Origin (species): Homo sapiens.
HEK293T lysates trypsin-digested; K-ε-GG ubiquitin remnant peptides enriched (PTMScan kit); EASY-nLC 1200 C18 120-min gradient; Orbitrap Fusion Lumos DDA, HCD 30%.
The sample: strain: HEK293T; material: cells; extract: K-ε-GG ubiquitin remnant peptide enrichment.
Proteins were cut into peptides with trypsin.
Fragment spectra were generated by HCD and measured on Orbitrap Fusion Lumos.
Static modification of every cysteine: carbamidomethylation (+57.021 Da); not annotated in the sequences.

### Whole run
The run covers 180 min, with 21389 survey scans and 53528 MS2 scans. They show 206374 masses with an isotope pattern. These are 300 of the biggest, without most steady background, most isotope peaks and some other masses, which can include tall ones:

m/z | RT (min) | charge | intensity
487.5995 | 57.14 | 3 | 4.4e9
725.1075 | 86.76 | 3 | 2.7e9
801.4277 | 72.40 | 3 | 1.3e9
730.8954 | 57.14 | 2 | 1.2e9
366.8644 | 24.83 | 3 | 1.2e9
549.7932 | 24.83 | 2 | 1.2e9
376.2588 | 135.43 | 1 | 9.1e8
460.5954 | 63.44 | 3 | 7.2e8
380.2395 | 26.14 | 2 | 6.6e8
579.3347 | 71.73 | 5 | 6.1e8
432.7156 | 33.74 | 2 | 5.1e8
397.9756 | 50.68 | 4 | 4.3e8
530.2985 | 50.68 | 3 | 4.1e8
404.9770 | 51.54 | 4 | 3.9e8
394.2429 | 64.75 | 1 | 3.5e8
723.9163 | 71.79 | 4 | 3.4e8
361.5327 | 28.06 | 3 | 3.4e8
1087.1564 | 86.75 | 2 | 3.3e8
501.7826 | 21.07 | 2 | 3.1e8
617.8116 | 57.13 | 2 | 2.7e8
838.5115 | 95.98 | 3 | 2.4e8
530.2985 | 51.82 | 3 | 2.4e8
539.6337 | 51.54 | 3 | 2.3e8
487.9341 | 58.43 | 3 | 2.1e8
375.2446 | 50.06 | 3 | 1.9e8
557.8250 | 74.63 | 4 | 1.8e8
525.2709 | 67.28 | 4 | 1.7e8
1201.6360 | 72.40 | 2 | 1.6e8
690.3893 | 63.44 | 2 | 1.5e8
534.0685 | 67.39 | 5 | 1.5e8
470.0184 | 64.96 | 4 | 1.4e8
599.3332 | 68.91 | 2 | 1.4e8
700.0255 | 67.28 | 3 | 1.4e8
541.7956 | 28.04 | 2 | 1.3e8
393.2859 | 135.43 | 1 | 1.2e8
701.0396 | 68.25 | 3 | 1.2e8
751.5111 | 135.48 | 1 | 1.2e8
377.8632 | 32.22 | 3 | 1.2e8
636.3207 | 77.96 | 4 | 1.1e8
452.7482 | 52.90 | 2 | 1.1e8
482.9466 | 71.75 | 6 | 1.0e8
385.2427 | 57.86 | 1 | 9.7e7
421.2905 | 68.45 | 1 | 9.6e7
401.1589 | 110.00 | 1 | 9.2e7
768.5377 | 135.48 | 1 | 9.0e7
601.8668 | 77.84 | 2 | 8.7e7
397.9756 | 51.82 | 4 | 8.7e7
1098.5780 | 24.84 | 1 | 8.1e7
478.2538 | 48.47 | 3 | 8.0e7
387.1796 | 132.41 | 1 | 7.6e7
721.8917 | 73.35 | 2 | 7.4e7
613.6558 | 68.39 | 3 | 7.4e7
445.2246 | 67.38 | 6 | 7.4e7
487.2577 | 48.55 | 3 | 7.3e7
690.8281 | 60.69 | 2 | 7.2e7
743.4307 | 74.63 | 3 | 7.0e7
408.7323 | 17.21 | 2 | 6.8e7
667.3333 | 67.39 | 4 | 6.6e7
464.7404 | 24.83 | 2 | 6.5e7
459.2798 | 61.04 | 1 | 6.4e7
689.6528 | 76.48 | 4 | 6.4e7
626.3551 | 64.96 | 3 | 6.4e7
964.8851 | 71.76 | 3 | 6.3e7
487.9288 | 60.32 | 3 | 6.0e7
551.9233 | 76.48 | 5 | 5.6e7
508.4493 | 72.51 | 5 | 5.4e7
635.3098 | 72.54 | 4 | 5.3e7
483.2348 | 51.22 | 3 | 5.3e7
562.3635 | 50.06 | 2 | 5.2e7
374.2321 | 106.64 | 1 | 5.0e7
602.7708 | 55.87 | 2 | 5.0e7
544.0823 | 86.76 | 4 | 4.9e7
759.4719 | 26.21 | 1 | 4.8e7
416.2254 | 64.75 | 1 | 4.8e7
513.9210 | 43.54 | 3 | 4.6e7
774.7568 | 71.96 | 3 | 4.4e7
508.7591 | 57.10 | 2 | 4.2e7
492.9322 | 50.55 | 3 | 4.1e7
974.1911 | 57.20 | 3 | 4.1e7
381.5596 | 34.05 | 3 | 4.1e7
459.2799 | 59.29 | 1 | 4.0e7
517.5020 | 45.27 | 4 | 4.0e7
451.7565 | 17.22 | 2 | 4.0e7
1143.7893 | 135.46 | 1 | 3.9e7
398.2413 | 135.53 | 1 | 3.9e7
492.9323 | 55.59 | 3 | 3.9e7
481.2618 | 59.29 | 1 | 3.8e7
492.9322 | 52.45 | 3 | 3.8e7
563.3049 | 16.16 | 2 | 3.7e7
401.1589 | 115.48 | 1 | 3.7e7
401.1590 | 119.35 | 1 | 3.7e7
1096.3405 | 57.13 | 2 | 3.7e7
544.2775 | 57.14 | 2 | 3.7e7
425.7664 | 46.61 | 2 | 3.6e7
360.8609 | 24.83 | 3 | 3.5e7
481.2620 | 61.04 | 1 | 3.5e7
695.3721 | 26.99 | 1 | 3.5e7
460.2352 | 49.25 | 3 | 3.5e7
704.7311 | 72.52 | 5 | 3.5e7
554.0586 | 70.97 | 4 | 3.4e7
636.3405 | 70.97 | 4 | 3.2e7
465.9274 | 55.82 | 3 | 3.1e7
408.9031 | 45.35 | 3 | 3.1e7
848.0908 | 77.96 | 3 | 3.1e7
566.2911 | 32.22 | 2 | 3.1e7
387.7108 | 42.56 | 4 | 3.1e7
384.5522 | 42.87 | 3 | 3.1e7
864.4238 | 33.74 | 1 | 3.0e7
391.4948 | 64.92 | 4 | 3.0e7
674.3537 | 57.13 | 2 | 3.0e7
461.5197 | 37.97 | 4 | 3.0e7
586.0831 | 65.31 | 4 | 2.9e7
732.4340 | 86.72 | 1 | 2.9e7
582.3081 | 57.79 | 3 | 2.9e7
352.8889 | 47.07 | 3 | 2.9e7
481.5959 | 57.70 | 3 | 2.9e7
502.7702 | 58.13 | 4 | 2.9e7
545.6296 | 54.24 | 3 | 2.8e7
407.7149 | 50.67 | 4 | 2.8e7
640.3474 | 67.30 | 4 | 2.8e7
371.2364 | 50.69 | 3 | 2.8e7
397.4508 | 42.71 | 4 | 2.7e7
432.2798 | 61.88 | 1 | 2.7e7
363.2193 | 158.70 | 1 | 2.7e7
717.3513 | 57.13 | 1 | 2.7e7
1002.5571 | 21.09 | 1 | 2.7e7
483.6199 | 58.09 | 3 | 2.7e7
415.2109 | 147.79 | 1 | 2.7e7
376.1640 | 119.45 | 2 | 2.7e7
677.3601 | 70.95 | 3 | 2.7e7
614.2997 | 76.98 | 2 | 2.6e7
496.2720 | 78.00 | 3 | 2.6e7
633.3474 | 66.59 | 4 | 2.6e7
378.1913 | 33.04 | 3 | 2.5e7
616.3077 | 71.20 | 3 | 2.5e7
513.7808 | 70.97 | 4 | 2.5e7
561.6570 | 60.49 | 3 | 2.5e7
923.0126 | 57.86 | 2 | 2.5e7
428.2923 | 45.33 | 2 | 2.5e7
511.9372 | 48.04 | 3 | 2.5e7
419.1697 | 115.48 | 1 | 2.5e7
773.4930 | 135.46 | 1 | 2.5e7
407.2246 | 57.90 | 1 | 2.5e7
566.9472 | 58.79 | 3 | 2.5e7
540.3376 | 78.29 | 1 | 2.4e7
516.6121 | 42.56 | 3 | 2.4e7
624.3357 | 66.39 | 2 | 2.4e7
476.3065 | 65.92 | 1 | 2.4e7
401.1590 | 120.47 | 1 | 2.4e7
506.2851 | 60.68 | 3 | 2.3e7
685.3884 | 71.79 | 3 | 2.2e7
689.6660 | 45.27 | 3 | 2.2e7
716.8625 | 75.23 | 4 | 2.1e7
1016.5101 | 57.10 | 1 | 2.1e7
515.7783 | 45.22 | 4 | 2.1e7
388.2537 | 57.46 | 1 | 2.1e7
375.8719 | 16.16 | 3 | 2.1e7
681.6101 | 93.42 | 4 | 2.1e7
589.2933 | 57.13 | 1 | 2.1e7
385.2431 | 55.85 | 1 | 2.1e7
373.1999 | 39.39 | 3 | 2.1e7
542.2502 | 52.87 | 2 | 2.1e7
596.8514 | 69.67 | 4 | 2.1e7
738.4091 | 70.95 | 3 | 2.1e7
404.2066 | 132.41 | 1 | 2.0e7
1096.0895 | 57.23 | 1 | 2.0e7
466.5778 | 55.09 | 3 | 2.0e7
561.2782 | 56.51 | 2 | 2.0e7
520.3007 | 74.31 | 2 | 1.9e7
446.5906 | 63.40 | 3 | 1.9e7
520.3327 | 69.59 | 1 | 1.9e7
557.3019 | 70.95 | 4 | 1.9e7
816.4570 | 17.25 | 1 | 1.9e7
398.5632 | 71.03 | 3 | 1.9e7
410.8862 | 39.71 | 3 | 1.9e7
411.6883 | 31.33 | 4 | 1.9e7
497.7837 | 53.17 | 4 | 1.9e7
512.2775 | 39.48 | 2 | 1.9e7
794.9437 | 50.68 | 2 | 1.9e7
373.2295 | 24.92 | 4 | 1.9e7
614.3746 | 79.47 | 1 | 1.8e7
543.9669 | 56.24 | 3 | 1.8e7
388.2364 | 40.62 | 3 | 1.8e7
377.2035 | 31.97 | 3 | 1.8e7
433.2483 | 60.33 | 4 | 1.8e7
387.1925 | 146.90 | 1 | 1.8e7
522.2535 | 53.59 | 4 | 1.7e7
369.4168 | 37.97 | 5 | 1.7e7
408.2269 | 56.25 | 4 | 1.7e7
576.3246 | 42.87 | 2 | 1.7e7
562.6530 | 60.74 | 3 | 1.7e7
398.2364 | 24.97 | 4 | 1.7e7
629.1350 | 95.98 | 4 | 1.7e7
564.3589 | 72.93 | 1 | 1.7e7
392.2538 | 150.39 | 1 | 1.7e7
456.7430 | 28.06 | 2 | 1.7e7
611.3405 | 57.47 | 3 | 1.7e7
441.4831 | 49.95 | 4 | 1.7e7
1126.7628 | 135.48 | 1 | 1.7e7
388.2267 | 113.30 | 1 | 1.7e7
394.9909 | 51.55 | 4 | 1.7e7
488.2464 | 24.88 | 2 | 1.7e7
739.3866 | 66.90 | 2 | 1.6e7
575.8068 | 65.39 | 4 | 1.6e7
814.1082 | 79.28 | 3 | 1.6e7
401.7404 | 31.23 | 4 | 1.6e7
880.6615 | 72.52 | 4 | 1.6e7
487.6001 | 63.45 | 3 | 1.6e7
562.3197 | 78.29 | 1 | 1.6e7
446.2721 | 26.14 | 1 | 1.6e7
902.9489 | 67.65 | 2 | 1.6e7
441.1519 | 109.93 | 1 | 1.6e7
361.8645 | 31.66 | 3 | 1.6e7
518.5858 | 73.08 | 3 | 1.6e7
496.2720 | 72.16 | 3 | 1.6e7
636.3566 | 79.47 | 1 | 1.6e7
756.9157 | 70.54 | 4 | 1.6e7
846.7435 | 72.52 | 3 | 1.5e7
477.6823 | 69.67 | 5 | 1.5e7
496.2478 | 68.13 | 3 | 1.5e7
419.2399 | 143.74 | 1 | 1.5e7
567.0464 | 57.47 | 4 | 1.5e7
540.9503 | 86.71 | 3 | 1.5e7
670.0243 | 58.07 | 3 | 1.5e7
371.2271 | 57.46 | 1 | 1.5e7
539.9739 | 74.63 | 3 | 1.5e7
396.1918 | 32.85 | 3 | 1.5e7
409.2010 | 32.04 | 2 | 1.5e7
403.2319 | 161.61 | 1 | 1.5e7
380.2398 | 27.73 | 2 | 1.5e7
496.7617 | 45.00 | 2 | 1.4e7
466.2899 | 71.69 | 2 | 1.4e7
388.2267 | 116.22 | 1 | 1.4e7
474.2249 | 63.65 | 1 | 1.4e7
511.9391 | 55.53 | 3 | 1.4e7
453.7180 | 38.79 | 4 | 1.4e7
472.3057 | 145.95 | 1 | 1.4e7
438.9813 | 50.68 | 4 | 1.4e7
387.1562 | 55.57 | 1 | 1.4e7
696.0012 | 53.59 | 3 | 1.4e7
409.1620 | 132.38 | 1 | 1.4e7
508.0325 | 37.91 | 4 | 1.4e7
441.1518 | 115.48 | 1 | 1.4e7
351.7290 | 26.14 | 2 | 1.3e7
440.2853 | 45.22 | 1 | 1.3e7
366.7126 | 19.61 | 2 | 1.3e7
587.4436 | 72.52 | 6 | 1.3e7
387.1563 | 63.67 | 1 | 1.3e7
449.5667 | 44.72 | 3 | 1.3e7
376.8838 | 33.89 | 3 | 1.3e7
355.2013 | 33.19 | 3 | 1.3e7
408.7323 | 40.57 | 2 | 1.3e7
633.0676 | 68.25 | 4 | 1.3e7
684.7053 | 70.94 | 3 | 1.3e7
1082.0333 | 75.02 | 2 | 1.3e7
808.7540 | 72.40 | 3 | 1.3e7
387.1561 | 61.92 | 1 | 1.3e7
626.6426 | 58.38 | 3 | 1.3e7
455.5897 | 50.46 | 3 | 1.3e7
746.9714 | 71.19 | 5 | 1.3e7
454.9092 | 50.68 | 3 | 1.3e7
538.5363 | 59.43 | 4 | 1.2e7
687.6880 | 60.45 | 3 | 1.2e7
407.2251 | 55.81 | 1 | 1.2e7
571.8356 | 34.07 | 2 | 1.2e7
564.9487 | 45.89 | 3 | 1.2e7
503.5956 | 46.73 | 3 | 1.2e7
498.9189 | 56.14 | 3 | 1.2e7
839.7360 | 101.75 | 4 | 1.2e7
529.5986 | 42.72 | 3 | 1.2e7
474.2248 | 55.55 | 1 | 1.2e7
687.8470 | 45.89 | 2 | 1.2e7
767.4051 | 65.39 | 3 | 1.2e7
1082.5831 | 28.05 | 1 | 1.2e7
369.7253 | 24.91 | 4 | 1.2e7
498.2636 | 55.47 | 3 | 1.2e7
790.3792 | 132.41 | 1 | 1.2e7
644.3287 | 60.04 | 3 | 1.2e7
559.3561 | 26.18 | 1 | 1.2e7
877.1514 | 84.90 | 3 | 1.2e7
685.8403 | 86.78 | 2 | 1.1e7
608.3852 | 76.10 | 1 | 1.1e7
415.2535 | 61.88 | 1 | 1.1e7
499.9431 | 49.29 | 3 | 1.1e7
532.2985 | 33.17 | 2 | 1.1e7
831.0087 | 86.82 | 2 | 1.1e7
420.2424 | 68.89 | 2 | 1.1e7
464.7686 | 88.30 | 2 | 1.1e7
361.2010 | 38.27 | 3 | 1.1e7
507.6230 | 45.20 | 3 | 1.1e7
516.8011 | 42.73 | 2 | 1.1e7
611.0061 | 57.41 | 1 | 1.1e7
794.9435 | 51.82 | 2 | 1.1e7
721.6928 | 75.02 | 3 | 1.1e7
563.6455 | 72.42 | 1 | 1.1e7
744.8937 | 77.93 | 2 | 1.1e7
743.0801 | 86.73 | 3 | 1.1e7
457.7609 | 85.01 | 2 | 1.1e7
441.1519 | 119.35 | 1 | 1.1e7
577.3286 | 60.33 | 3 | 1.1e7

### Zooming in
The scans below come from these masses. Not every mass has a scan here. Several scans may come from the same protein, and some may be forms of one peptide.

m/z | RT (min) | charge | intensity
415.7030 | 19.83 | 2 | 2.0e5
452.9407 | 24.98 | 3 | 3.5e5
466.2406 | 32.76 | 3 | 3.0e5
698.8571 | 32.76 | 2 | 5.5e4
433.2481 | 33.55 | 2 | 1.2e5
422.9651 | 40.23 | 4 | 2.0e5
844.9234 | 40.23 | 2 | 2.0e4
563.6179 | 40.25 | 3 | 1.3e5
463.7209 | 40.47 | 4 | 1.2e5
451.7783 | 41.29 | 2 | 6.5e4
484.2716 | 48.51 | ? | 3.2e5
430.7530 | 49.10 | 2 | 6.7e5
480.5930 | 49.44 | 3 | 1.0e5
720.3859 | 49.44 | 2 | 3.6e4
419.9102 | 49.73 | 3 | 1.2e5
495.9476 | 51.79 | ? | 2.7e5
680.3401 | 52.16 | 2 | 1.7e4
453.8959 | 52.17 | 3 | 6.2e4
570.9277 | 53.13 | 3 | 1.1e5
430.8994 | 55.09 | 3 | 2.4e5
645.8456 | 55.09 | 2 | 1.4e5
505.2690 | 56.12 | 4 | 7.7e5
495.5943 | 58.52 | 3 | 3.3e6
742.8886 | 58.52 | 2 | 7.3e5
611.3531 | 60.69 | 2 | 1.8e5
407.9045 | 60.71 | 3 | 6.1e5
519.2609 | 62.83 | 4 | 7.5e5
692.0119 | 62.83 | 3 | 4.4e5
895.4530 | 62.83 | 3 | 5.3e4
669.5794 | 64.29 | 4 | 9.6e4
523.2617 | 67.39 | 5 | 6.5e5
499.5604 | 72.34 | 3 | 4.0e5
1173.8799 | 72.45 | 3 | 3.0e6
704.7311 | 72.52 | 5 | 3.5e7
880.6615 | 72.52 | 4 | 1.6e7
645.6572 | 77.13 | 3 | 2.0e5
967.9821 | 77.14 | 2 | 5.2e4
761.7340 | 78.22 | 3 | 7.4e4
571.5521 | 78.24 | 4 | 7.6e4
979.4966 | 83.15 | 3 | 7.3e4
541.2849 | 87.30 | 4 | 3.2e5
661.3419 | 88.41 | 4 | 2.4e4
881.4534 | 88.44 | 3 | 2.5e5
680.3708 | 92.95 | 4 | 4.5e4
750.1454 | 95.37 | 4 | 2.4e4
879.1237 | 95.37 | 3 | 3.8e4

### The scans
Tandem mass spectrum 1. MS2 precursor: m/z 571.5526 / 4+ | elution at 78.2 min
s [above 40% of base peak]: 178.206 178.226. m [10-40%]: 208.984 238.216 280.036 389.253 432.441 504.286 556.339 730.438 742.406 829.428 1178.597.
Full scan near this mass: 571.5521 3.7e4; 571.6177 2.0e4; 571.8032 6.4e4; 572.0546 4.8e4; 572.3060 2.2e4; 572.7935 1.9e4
Assigned peaks: {"389.253": "y2", "504.286": "y3", "730.438": "y5", "1178.597": "y9", "556.339": "b6", "742.406": "b8", "829.428": "b9"}
Likeliest peptide: KLGGSLADSYLDEGFLLDK[GG]K
Estimated confidence: 0.90
Next best: nothing close
From: T-complex protein 1 subunit beta (CCT2, P78371)

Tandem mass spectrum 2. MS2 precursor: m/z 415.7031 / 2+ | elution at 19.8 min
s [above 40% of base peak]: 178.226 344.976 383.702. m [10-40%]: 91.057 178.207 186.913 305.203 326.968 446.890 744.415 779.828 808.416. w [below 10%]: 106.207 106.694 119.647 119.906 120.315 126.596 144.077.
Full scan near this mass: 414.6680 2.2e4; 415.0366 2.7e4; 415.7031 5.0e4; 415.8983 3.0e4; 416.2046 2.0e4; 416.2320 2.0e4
Assigned peaks: none
Likeliest peptide: unknown

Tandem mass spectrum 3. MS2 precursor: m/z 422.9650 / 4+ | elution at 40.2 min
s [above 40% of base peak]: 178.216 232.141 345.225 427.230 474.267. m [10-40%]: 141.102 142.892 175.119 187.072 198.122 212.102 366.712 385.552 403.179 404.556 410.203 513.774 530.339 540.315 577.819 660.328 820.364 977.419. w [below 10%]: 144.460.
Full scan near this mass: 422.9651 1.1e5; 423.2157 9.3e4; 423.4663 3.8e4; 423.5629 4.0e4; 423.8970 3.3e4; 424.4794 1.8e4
Assigned peaks: {"175.119": "y1", "232.141": "y2", "345.225": "y3", "474.267": "y4", "660.328": "y6", "820.364": "y7", "427.230": "b4", "540.315": "b5", "198.122": "b2-H2O", "410.203": "b4-NH3", "187.072": "internal GE", "212.102": "internal PN", "403.179": "internal K[GG]C"}
Likeliest peptide: KSPNLSK[GG]CGEELGR
Estimated confidence: 0.99
Next best: nothing close
From: 26S proteasome non-ATPase regulatory subunit 8 (PSMD8, P48556)

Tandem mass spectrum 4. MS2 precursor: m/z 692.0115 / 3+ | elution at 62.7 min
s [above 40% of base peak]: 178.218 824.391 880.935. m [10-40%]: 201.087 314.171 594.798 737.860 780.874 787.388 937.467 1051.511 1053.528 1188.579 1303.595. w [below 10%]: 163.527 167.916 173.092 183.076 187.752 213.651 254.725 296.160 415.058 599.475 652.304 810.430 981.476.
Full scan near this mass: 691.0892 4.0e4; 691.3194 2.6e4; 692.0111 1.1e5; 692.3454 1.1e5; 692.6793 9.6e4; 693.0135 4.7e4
Assigned peaks: {"1051.511": "y8", "1188.579": "y9", "594.798": "y9^2", "1303.595": "y10", "652.304": "y10^2", "780.874": "y13^2", "824.391": "y14^2", "880.935": "y15^2", "937.467": "y16^2", "201.087": "b2", "314.171": "b3", "183.076": "b2-H2O", "296.160": "b3-H2O", "173.092": "a2"}
Likeliest peptide: EALLSSAVDHGSDEVK[GG]FR
Estimated confidence: 0.90
Next best: nothing close
From: T-complex protein 1 subunit beta (CCT2, P78371)

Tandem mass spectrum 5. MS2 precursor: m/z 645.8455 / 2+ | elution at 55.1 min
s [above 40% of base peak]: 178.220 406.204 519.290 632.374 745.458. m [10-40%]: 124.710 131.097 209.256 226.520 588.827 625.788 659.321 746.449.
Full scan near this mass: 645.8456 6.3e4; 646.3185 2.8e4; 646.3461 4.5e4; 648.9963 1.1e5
Assigned peaks: {"406.204": "y4", "519.290": "y5", "632.374": "y6", "745.458": "y7", "659.321": "b5"}
Likeliest peptide: GMDK[GG]ILLSSGR
Estimated confidence: 0.90
Next best: nothing close
From: T-complex protein 1 subunit beta (CCT2, P78371)

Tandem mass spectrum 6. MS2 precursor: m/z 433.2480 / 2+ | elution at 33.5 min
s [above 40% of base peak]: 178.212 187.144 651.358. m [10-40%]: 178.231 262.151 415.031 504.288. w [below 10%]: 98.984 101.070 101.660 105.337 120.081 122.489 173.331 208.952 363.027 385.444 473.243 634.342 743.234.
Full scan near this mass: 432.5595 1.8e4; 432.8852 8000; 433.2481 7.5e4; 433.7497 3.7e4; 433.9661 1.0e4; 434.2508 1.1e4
Assigned peaks: none
Likeliest peptide: no confident match

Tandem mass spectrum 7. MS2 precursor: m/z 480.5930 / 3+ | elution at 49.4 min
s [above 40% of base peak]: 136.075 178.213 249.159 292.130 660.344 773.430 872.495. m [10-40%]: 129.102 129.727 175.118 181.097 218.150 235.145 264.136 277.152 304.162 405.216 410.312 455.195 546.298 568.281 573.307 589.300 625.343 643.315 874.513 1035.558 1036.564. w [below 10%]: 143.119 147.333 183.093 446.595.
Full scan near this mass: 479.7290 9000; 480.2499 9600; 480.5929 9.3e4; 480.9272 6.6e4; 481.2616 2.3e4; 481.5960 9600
Assigned peaks: {"175.118": "y1", "304.162": "y2", "546.298": "y3", "660.344": "y4", "773.430": "y5", "872.495": "y6", "1035.558": "y7", "277.152": "b2", "405.216": "b3", "568.281": "b4", "643.315": "y4-NH3", "573.307": "y8-H2O^2", "249.159": "a2", "264.136": "internal YQ-CO", "292.130": "internal YQ", "455.195": "internal YQY", "136.075": "immonium Y", "1036.564": "y7 M+1"}
Likeliest peptide: IYQYVINK[GG]ER
Estimated confidence: 0.99
Next best: nothing close
From: CTP synthase 1 (CTPS1, P17812)

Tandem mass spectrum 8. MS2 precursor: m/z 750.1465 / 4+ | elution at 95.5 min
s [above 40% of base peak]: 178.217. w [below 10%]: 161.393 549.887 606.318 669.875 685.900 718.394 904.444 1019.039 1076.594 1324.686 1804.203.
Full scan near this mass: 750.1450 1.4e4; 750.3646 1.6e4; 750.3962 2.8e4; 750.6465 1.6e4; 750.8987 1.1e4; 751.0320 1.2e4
Assigned peaks: {"1076.594": "b9", "1019.039": "b18^2"}
Likeliest peptide: K[GG]GDYLGKTVQVVPHITDAIQEWVMR
Estimated confidence: 0.35
Next best: KGDYLGK[GG]TVQVVPHITDAIQEWVMR, 0.25; anything else, 0.40
From: CTP synthase 1 (CTPS1, P17812), if the peptide is right

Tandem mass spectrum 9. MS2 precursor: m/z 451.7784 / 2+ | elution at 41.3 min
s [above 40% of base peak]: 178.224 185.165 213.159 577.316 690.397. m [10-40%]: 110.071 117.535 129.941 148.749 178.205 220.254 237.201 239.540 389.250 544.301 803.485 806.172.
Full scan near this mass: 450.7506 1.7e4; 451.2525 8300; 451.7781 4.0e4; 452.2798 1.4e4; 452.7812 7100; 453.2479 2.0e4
Assigned peaks: {"389.250": "y2", "577.316": "y4", "690.397": "y5", "803.485": "y6", "213.159": "b2", "185.165": "a2"}
Likeliest peptide: VLLGMK[GG]K
Estimated confidence: 0.50
Next best: VLLGMKK[GG], 0.45
From: Oxidized purine nucleoside triphosphate hydrolase (NUDT1, P36639)

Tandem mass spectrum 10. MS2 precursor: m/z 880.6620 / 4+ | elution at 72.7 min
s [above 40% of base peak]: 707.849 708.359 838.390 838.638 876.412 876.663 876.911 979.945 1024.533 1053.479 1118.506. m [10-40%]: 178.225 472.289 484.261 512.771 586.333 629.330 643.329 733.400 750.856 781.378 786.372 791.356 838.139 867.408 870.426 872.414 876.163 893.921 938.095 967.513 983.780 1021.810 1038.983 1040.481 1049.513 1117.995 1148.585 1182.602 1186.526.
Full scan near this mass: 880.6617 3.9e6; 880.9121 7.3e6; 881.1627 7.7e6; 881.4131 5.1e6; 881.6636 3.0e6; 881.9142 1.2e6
Assigned peaks: {"472.289": "y4", "586.333": "y5", "733.400": "y6", "967.513": "y8", "484.261": "y8^2", "1024.533": "y9", "512.771": "y9^2", "1182.602": "y11", "750.856": "y14^2", "786.372": "y15^2", "893.921": "y17^2", "979.945": "y19^2", "1053.479": "y20^2", "1117.995": "y21^2", "1186.526": "y22^2", "791.356": "y22^3", "938.095": "y26^3", "983.780": "y27^3", "1040.481": "y29^3", "838.139": "y31^4", "1049.513": "b10", "1148.585": "b11", "643.329": "b12^2", "707.849": "b13^2", "781.378": "b14^2", "867.408": "b16^2", "1038.983": "b20^2", "876.163": "precursor-H2O^4", "876.412": "precursor-NH3^4", "838.390": "y31^4 M+1", "838.638": "y31^4 M+2", "876.663": "precursor-NH3^4 M+1", "876.911": "precursor-NH3^4 M+2", "1118.506": "y21^2 M+1"}
Likeliest peptide: GLTEGLHGFHVHEFGDNTAGCTSAGPHFNPLSR
Estimated confidence: 0.99
Next best: nothing close
From: Superoxide dismutase [Cu-Zn] (SOD1, P00441)

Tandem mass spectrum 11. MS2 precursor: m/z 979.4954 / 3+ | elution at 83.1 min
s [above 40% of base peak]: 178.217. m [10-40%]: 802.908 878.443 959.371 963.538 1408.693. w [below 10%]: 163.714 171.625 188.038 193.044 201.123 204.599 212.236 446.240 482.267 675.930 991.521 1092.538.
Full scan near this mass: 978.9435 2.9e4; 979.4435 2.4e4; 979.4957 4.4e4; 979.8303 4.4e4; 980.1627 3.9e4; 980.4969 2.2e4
Assigned peaks: {"878.443": "y8", "991.521": "y9", "1408.693": "y13", "802.908": "y15^2", "201.123": "a2"}
Likeliest peptide: DIYDQK[GG]LTLQPVDNSTISLQMGTNK
Estimated confidence: 0.60
Next best: anything else, 0.40
From: Calponin-3 (CNN3, Q15417), if the peptide is right

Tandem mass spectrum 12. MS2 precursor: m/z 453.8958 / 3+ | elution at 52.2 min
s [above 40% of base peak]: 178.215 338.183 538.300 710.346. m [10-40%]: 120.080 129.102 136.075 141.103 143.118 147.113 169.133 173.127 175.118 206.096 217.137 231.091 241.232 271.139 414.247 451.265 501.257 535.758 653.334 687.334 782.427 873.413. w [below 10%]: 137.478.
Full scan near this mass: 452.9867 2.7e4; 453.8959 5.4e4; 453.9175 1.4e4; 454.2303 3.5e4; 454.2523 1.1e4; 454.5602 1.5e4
Assigned peaks: {"175.118": "y1", "338.183": "y2", "451.265": "y3", "538.300": "y4", "653.334": "y5", "710.346": "y6", "873.413": "y7", "217.137": "a2", "136.075": "immonium Y"}
Likeliest peptide: LMK[GG]YGDSLYR
Estimated confidence: 0.99
Next best: nothing close
From: GTP-binding protein 4 (GTPBP4, Q9BZE4)

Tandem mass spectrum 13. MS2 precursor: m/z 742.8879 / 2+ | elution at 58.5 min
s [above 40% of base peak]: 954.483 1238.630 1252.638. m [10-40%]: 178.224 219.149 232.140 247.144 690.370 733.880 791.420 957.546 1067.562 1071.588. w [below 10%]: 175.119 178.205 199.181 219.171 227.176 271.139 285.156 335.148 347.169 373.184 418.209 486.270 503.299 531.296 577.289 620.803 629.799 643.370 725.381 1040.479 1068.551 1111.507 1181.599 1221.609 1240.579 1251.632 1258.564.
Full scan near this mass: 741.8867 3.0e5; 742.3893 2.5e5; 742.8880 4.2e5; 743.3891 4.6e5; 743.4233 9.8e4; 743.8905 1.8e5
Assigned peaks: {"175.119": "y1", "335.148": "y2", "577.289": "y3", "690.370": "y4", "791.420": "y5", "954.483": "y6", "1067.562": "y7", "1181.599": "y8", "1238.630": "y9", "247.144": "b2", "418.209": "b4", "531.296": "b5", "1221.609": "y9-NH3", "219.149": "a2", "503.299": "a5", "733.880": "precursor-H2O^2", "271.139": "internal VGN", "285.156": "internal GNI"}
Likeliest peptide: FVGNIYTLK[GG]CR
Estimated confidence: 0.99
Next best: nothing close
From: Protein Wiz (WIZ, O95785)

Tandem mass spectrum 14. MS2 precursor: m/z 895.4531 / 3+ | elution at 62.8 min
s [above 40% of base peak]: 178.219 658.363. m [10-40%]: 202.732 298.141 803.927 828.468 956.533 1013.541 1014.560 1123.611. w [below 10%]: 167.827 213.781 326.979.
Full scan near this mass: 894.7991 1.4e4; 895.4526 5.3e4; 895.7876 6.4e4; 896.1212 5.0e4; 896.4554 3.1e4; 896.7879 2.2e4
Assigned peaks: {"658.363": "y5", "828.468": "y7", "956.533": "y9", "1013.541": "y10", "1123.611": "y12-H2O", "298.141": "internal PAE"}
Likeliest peptide: YTPAYAHLVTPAEEGAGGAGLGPSK[GG]R
Estimated confidence: 0.60
Next best: anything else, 0.40
From: Peroxisomal targeting signal 1 receptor (PEX5, P50542), if the peptide is right

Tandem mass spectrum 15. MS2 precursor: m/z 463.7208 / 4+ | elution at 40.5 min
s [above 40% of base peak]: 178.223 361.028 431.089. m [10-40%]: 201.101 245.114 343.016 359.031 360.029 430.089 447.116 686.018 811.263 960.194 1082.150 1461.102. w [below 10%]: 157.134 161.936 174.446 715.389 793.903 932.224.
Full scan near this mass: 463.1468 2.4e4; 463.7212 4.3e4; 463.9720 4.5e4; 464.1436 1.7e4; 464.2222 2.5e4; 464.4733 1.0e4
Assigned peaks: none
Likeliest peptide: no peptide assigned

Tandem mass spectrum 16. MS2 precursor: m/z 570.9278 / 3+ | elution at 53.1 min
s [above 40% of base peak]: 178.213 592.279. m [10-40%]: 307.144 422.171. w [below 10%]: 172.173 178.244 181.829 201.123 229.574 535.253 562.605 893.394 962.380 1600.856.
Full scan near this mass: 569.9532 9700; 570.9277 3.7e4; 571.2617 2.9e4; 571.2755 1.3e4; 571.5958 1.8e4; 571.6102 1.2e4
Assigned peaks: {"307.144": "y2", "422.171": "y3", "535.253": "y4", "592.279": "y5", "893.394": "y8", "201.123": "b2"}
Likeliest peptide: ISK[GG]DMEDSVGLDCK
Estimated confidence: 0.90
Next best: nothing close
From: Vang-like protein 1 (VANGL1, Q8TAA9)

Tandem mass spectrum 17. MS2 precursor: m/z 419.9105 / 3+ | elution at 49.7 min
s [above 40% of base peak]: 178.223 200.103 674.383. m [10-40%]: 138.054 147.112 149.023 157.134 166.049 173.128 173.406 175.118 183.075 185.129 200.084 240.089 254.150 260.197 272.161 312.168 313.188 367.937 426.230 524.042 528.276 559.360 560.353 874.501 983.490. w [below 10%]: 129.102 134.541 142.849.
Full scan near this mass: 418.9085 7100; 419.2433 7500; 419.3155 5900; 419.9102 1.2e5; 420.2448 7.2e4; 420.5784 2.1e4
Assigned peaks: none
Likeliest peptide: no reliable match

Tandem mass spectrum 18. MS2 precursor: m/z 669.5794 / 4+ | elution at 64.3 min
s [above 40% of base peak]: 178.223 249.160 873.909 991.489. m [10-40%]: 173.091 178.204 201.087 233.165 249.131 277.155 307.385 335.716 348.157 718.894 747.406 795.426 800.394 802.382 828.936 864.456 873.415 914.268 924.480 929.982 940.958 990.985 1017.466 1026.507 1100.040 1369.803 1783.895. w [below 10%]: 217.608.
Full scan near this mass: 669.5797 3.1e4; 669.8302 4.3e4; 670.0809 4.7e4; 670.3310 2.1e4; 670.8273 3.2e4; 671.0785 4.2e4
Assigned peaks: none
Likeliest peptide: no peptide assigned

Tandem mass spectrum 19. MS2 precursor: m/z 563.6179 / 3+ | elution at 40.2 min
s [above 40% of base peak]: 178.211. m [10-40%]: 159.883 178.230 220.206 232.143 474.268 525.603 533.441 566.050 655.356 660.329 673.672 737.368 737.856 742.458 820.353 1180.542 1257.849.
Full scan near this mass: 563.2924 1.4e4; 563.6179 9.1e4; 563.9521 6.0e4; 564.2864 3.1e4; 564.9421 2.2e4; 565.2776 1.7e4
Same neutral mass as scan 3, in a different charge state and at about the same time. Recurring here: scan 3's y2, y4, y6 and y7.
Assigned peaks: {"232.143": "y2", "474.268": "y4", "660.329": "y6", "820.353": "y7", "737.368": "y12^2"}
Likeliest peptide: KSPNLSK[GG]CGEELGR
Estimated confidence: 0.75
Next best: K[GG]SPNLSKCGEELGR, 0.15
From: 26S proteasome non-ATPase regulatory subunit 8 (PSMD8, P48556)

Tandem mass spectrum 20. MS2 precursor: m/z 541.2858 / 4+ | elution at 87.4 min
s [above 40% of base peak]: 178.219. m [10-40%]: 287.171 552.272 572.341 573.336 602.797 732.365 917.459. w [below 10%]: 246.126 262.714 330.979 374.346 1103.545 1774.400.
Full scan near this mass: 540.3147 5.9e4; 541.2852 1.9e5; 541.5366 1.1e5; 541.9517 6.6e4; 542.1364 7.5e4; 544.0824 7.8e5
Assigned peaks: {"917.459": "y8", "1103.545": "y9", "552.272": "y9^2", "602.797": "y10^2", "572.341": "b6", "732.365": "b7"}
Likeliest peptide: KTTAGLCLLTWGGHWLYGK
Estimated confidence: 0.90
Next best: nothing close
From: Acylglycerol kinase, mitochondrial (AGK, Q53H12)

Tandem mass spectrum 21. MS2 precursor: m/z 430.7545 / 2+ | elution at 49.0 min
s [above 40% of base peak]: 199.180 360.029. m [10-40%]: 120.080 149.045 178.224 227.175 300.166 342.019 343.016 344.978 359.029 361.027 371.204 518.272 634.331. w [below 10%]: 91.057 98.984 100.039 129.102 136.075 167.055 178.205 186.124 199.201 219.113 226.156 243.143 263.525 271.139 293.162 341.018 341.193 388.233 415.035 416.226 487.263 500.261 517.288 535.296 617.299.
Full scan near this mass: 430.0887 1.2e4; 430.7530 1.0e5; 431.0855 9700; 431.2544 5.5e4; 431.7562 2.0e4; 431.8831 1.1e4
Assigned peaks: none
Likeliest peptide: no peptide assigned

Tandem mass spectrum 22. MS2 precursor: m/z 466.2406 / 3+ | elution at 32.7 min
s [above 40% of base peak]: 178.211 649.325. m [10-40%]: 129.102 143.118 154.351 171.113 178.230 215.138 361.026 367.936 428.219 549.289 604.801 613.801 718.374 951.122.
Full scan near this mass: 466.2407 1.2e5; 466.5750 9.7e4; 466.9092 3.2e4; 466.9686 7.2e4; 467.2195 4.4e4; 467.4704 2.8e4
Assigned peaks: {"718.374": "y5", "428.219": "y6^2", "549.289": "y8^2", "613.801": "y9^2", "649.325": "y10^2", "171.113": "b2", "129.102": "y1-H2O", "604.801": "y9-H2O^2", "143.118": "a2"}
Likeliest peptide: VAEIEHAEK[GG]EK
Estimated confidence: 0.90
Next best: VAEIEHAEKEK[GG], 0.10
From: T-complex protein 1 subunit beta (CCT2, P78371)

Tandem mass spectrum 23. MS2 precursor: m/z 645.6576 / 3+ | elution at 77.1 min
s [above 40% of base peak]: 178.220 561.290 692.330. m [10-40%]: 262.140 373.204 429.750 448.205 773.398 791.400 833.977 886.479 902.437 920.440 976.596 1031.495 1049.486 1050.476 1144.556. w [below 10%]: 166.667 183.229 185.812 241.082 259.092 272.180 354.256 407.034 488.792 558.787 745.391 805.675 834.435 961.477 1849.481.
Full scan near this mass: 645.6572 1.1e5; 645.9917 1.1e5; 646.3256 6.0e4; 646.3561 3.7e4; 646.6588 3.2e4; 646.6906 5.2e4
Assigned peaks: {"262.140": "y2", "448.205": "y4", "561.290": "y5", "692.330": "y6", "791.400": "y7", "920.440": "y8", "1049.486": "y9", "773.398": "b6", "886.479": "b7", "1144.556": "b9", "902.437": "y8-H2O", "241.082": "internal EE-H2O", "259.092": "internal EE"}
Likeliest peptide: LGSCK[GG]LIEEVMIGEDK
Estimated confidence: 0.99
Next best: nothing close
From: T-complex protein 1 subunit beta (CCT2, P78371)

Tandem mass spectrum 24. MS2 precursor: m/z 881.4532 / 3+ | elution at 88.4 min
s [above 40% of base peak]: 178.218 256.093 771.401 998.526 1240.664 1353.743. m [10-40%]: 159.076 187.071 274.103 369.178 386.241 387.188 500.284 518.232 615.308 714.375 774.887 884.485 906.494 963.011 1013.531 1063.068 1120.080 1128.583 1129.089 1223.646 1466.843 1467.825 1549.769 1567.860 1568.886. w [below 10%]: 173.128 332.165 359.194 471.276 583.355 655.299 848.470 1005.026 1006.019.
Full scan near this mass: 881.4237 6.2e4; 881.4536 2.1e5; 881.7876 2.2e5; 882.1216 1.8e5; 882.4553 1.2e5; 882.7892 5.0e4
Assigned peaks: {"386.241": "y4", "500.284": "y5", "615.308": "y6", "714.375": "y7", "771.401": "y8", "884.485": "y9", "998.526": "y10", "1240.664": "y11", "1353.743": "y12", "1466.843": "y13", "1567.860": "y14", "848.470": "y16^2", "963.011": "y18^2", "1013.531": "y19^2", "1063.068": "y20^2", "1128.583": "y21^2", "187.071": "b2", "274.103": "b3", "387.188": "b4", "518.232": "b5", "1223.646": "y11-NH3", "1005.026": "y19-NH3^2", "1120.080": "y21-NH3^2", "256.093": "b3-H2O", "369.178": "b4-H2O", "1006.019": "b19-NH3^2", "159.076": "a2", "359.194": "a4", "332.165": "internal SLM", "583.355": "internal ILK[GG]N", "1129.089": "y21^2 M+1"}
Likeliest peptide: DASLMVTNDGATILK[GG]NIGVDNPAAK
Estimated confidence: 0.99
Next best: nothing close
From: T-complex protein 1 subunit beta (CCT2, P78371)

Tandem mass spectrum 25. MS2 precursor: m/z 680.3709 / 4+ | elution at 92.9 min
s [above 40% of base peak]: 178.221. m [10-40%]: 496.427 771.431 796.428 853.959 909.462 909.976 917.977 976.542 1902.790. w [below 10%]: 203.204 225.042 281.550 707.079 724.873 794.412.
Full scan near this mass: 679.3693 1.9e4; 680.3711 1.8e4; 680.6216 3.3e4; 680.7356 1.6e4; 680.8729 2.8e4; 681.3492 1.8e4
Assigned peaks: {"976.542": "y8", "796.428": "y14^2", "853.959": "y15^2", "917.977": "y16^2", "771.431": "b7", "909.462": "y16-NH3^2"}
Likeliest peptide: SK[GG]TGLGLLQDSGLCVVADKLNFIR
Estimated confidence: 0.60
Next best: anything else, 0.40
From: DNA-directed RNA polymerase I subunit RPA2 (POLR1B, Q9H9Y6), if the peptide is right

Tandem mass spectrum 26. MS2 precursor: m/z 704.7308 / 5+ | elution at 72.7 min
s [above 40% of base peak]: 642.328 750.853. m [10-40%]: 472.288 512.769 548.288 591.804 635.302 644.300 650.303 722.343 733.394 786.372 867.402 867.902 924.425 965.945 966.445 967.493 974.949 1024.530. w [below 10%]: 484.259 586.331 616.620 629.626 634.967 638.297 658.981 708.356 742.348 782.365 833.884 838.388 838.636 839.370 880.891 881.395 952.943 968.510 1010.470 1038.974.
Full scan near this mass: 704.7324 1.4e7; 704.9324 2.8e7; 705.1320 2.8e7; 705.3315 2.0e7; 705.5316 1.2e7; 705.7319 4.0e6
Same neutral mass as scan 10, in a different charge state and at about the same time. The peaks in common include that scan's y4, y5, y6, y8^2, y9, y9^2, y14^2 and y15^2.
Assigned peaks: {"472.288": "y4", "586.331": "y5", "733.394": "y6", "484.259": "y8^2", "1024.530": "y9", "512.769": "y9^2", "548.288": "y10^2", "591.804": "y11^2", "642.328": "y12^2", "722.343": "y13^2", "750.853": "y14^2", "786.372": "y15^2", "867.402": "b16^2", "924.425": "b17^2", "616.620": "b17^3", "974.949": "b18^2", "650.303": "b18^3", "1010.470": "b19^2", "1038.974": "b20^2", "965.945": "b18-H2O^2", "966.445": "b18-NH3^2", "867.902": "b16^2 M+1"}
Likeliest peptide: GLTEGLHGFHVHEFGDNTAGCTSAGPHFNPLSR
Estimated confidence: 0.90
Next best: nothing close
From: Superoxide dismutase [Cu-Zn] (SOD1, P00441)

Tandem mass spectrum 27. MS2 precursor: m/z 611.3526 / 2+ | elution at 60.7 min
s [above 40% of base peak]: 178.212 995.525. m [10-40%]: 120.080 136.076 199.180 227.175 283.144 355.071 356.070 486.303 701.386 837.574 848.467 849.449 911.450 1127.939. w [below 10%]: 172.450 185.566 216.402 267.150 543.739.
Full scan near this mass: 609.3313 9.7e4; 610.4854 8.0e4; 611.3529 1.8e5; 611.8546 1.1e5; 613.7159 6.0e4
Assigned peaks: {"486.303": "y3", "701.386": "y5", "848.467": "y6", "995.525": "y7", "227.175": "b2", "199.180": "a2", "120.080": "immonium F"}
Likeliest peptide: ILFFNTPK[GG]K
Estimated confidence: 0.90
Next best: ILFFNTPKK[GG], 0.10
From: 26S proteasome non-ATPase regulatory subunit 8 (PSMD8, P48556)

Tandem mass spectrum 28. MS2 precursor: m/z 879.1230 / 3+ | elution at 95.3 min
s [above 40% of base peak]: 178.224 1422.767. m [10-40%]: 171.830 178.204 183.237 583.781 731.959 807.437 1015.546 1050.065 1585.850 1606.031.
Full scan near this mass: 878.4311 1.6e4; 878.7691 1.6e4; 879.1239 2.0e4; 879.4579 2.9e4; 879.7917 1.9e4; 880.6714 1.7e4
Assigned peaks: {"807.437": "y6", "1422.767": "y11", "1585.850": "y12", "1015.546": "y16^2"}
Likeliest peptide: SLNQYPALYYPELYILK[GG]GGYR
Estimated confidence: 0.60
Next best: anything else, 0.40
From: M-phase inducer phosphatase 3 (CDC25C, P30307), if the peptide is right

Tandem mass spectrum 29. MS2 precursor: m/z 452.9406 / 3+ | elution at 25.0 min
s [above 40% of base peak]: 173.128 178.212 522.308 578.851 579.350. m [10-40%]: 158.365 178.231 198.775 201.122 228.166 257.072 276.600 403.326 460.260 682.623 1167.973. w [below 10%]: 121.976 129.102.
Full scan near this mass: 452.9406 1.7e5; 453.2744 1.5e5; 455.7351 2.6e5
Assigned peaks: none
Likeliest peptide: no reliable match

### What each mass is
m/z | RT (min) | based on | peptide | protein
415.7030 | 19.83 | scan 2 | unlabelled | -
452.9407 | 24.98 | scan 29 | unlabelled | -
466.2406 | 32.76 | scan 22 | VAEIEHAEK[GG]EK (site uncertain) | CCT2
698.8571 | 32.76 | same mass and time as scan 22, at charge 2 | VAEIEHAEK[GG]EK (site uncertain) | CCT2
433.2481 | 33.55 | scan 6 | unlabelled | -
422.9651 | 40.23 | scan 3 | KSPNLSK[GG]CGEELGR | PSMD8
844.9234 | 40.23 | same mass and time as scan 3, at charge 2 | KSPNLSK[GG]CGEELGR | PSMD8
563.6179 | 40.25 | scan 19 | KSPNLSK[GG]CGEELGR (site uncertain) | PSMD8
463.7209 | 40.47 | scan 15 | unlabelled | -
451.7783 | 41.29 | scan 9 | VLLGMK[GG]K (site uncertain) | NUDT1
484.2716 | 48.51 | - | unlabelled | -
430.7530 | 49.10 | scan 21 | unlabelled | -
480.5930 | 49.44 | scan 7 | IYQYVINK[GG]ER | CTPS1
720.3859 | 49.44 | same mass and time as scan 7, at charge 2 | IYQYVINK[GG]ER | CTPS1
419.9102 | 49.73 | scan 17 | unlabelled | -
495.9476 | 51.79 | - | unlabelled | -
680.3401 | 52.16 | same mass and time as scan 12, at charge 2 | LMK[GG]YGDSLYR | GTPBP4
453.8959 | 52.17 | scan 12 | LMK[GG]YGDSLYR | GTPBP4
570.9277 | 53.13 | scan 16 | ISK[GG]DMEDSVGLDCK | VANGL1
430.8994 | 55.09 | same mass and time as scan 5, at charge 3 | GMDK[GG]ILLSSGR | CCT2
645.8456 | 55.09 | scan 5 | GMDK[GG]ILLSSGR | CCT2
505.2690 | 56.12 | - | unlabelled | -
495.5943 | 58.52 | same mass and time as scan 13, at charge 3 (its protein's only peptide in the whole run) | FVGNIYTLK[GG]CR | WIZ (rests on one peptide)
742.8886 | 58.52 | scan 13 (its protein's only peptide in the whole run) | FVGNIYTLK[GG]CR | WIZ (rests on one peptide)
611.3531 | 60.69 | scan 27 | ILFFNTPK[GG]K (site uncertain) | PSMD8
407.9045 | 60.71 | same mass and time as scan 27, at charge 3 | ILFFNTPK[GG]K (site uncertain) | PSMD8
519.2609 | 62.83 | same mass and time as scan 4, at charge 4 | EALLSSAVDHGSDEVK[GG]FR | CCT2
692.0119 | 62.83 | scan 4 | EALLSSAVDHGSDEVK[GG]FR | CCT2
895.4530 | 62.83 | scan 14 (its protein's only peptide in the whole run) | YTPAYAHLVTPAEEGAGGAGLGPSK[GG]R (uncertain) | PEX5, if the peptide is right (rests on one peptide)
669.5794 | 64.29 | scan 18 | unlabelled | -
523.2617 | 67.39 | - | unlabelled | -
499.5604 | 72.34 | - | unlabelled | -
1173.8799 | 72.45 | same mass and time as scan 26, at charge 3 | GLTEGLHGFHVHEFGDNTAGCTSAGPHFNPLSR | SOD1
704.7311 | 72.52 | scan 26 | GLTEGLHGFHVHEFGDNTAGCTSAGPHFNPLSR | SOD1
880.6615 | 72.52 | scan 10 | GLTEGLHGFHVHEFGDNTAGCTSAGPHFNPLSR | SOD1
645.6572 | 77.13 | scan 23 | LGSCK[GG]LIEEVMIGEDK | CCT2
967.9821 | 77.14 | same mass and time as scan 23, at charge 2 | LGSCK[GG]LIEEVMIGEDK | CCT2
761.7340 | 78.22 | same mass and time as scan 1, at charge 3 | KLGGSLADSYLDEGFLLDK[GG]K | CCT2
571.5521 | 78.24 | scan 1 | KLGGSLADSYLDEGFLLDK[GG]K | CCT2
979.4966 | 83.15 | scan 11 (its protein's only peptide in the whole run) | DIYDQK[GG]LTLQPVDNSTISLQMGTNK (uncertain) | CNN3, if the peptide is right (rests on one peptide)
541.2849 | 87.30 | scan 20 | KTTAGLCLLTWGGHWLYGK | AGK
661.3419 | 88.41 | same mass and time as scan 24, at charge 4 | DASLMVTNDGATILK[GG]NIGVDNPAAK | CCT2
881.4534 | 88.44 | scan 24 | DASLMVTNDGATILK[GG]NIGVDNPAAK | CCT2
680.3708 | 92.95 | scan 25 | SK[GG]TGLGLLQDSGLCVVADKLNFIR (uncertain) | POLR1B, if the peptide is right
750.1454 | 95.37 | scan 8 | K[GG]GDYLGKTVQVVPHITDAIQEWVMR (only a guess) | CTPS1, if the peptide is right
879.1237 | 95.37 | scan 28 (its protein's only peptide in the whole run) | SLNQYPALYYPELYILK[GG]GGYR (uncertain) | CDC25C, if the peptide is right (rests on one peptide)

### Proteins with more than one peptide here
- Scans 1, 4, 5, 22, 23 and 24: 6 peptides of T-complex protein 1 subunit beta (CCT2, P78371). These scans cover residues 47-82, 139-156, 204-223, 264-274 and 343-358 of its 535 residues.
- Scans 3, 19 and 27: 2 peptides of 26S proteasome non-ATPase regulatory subunit 8 (PSMD8, P48556). These scans cover residues 105-118 and 290-298 of its 350 residues.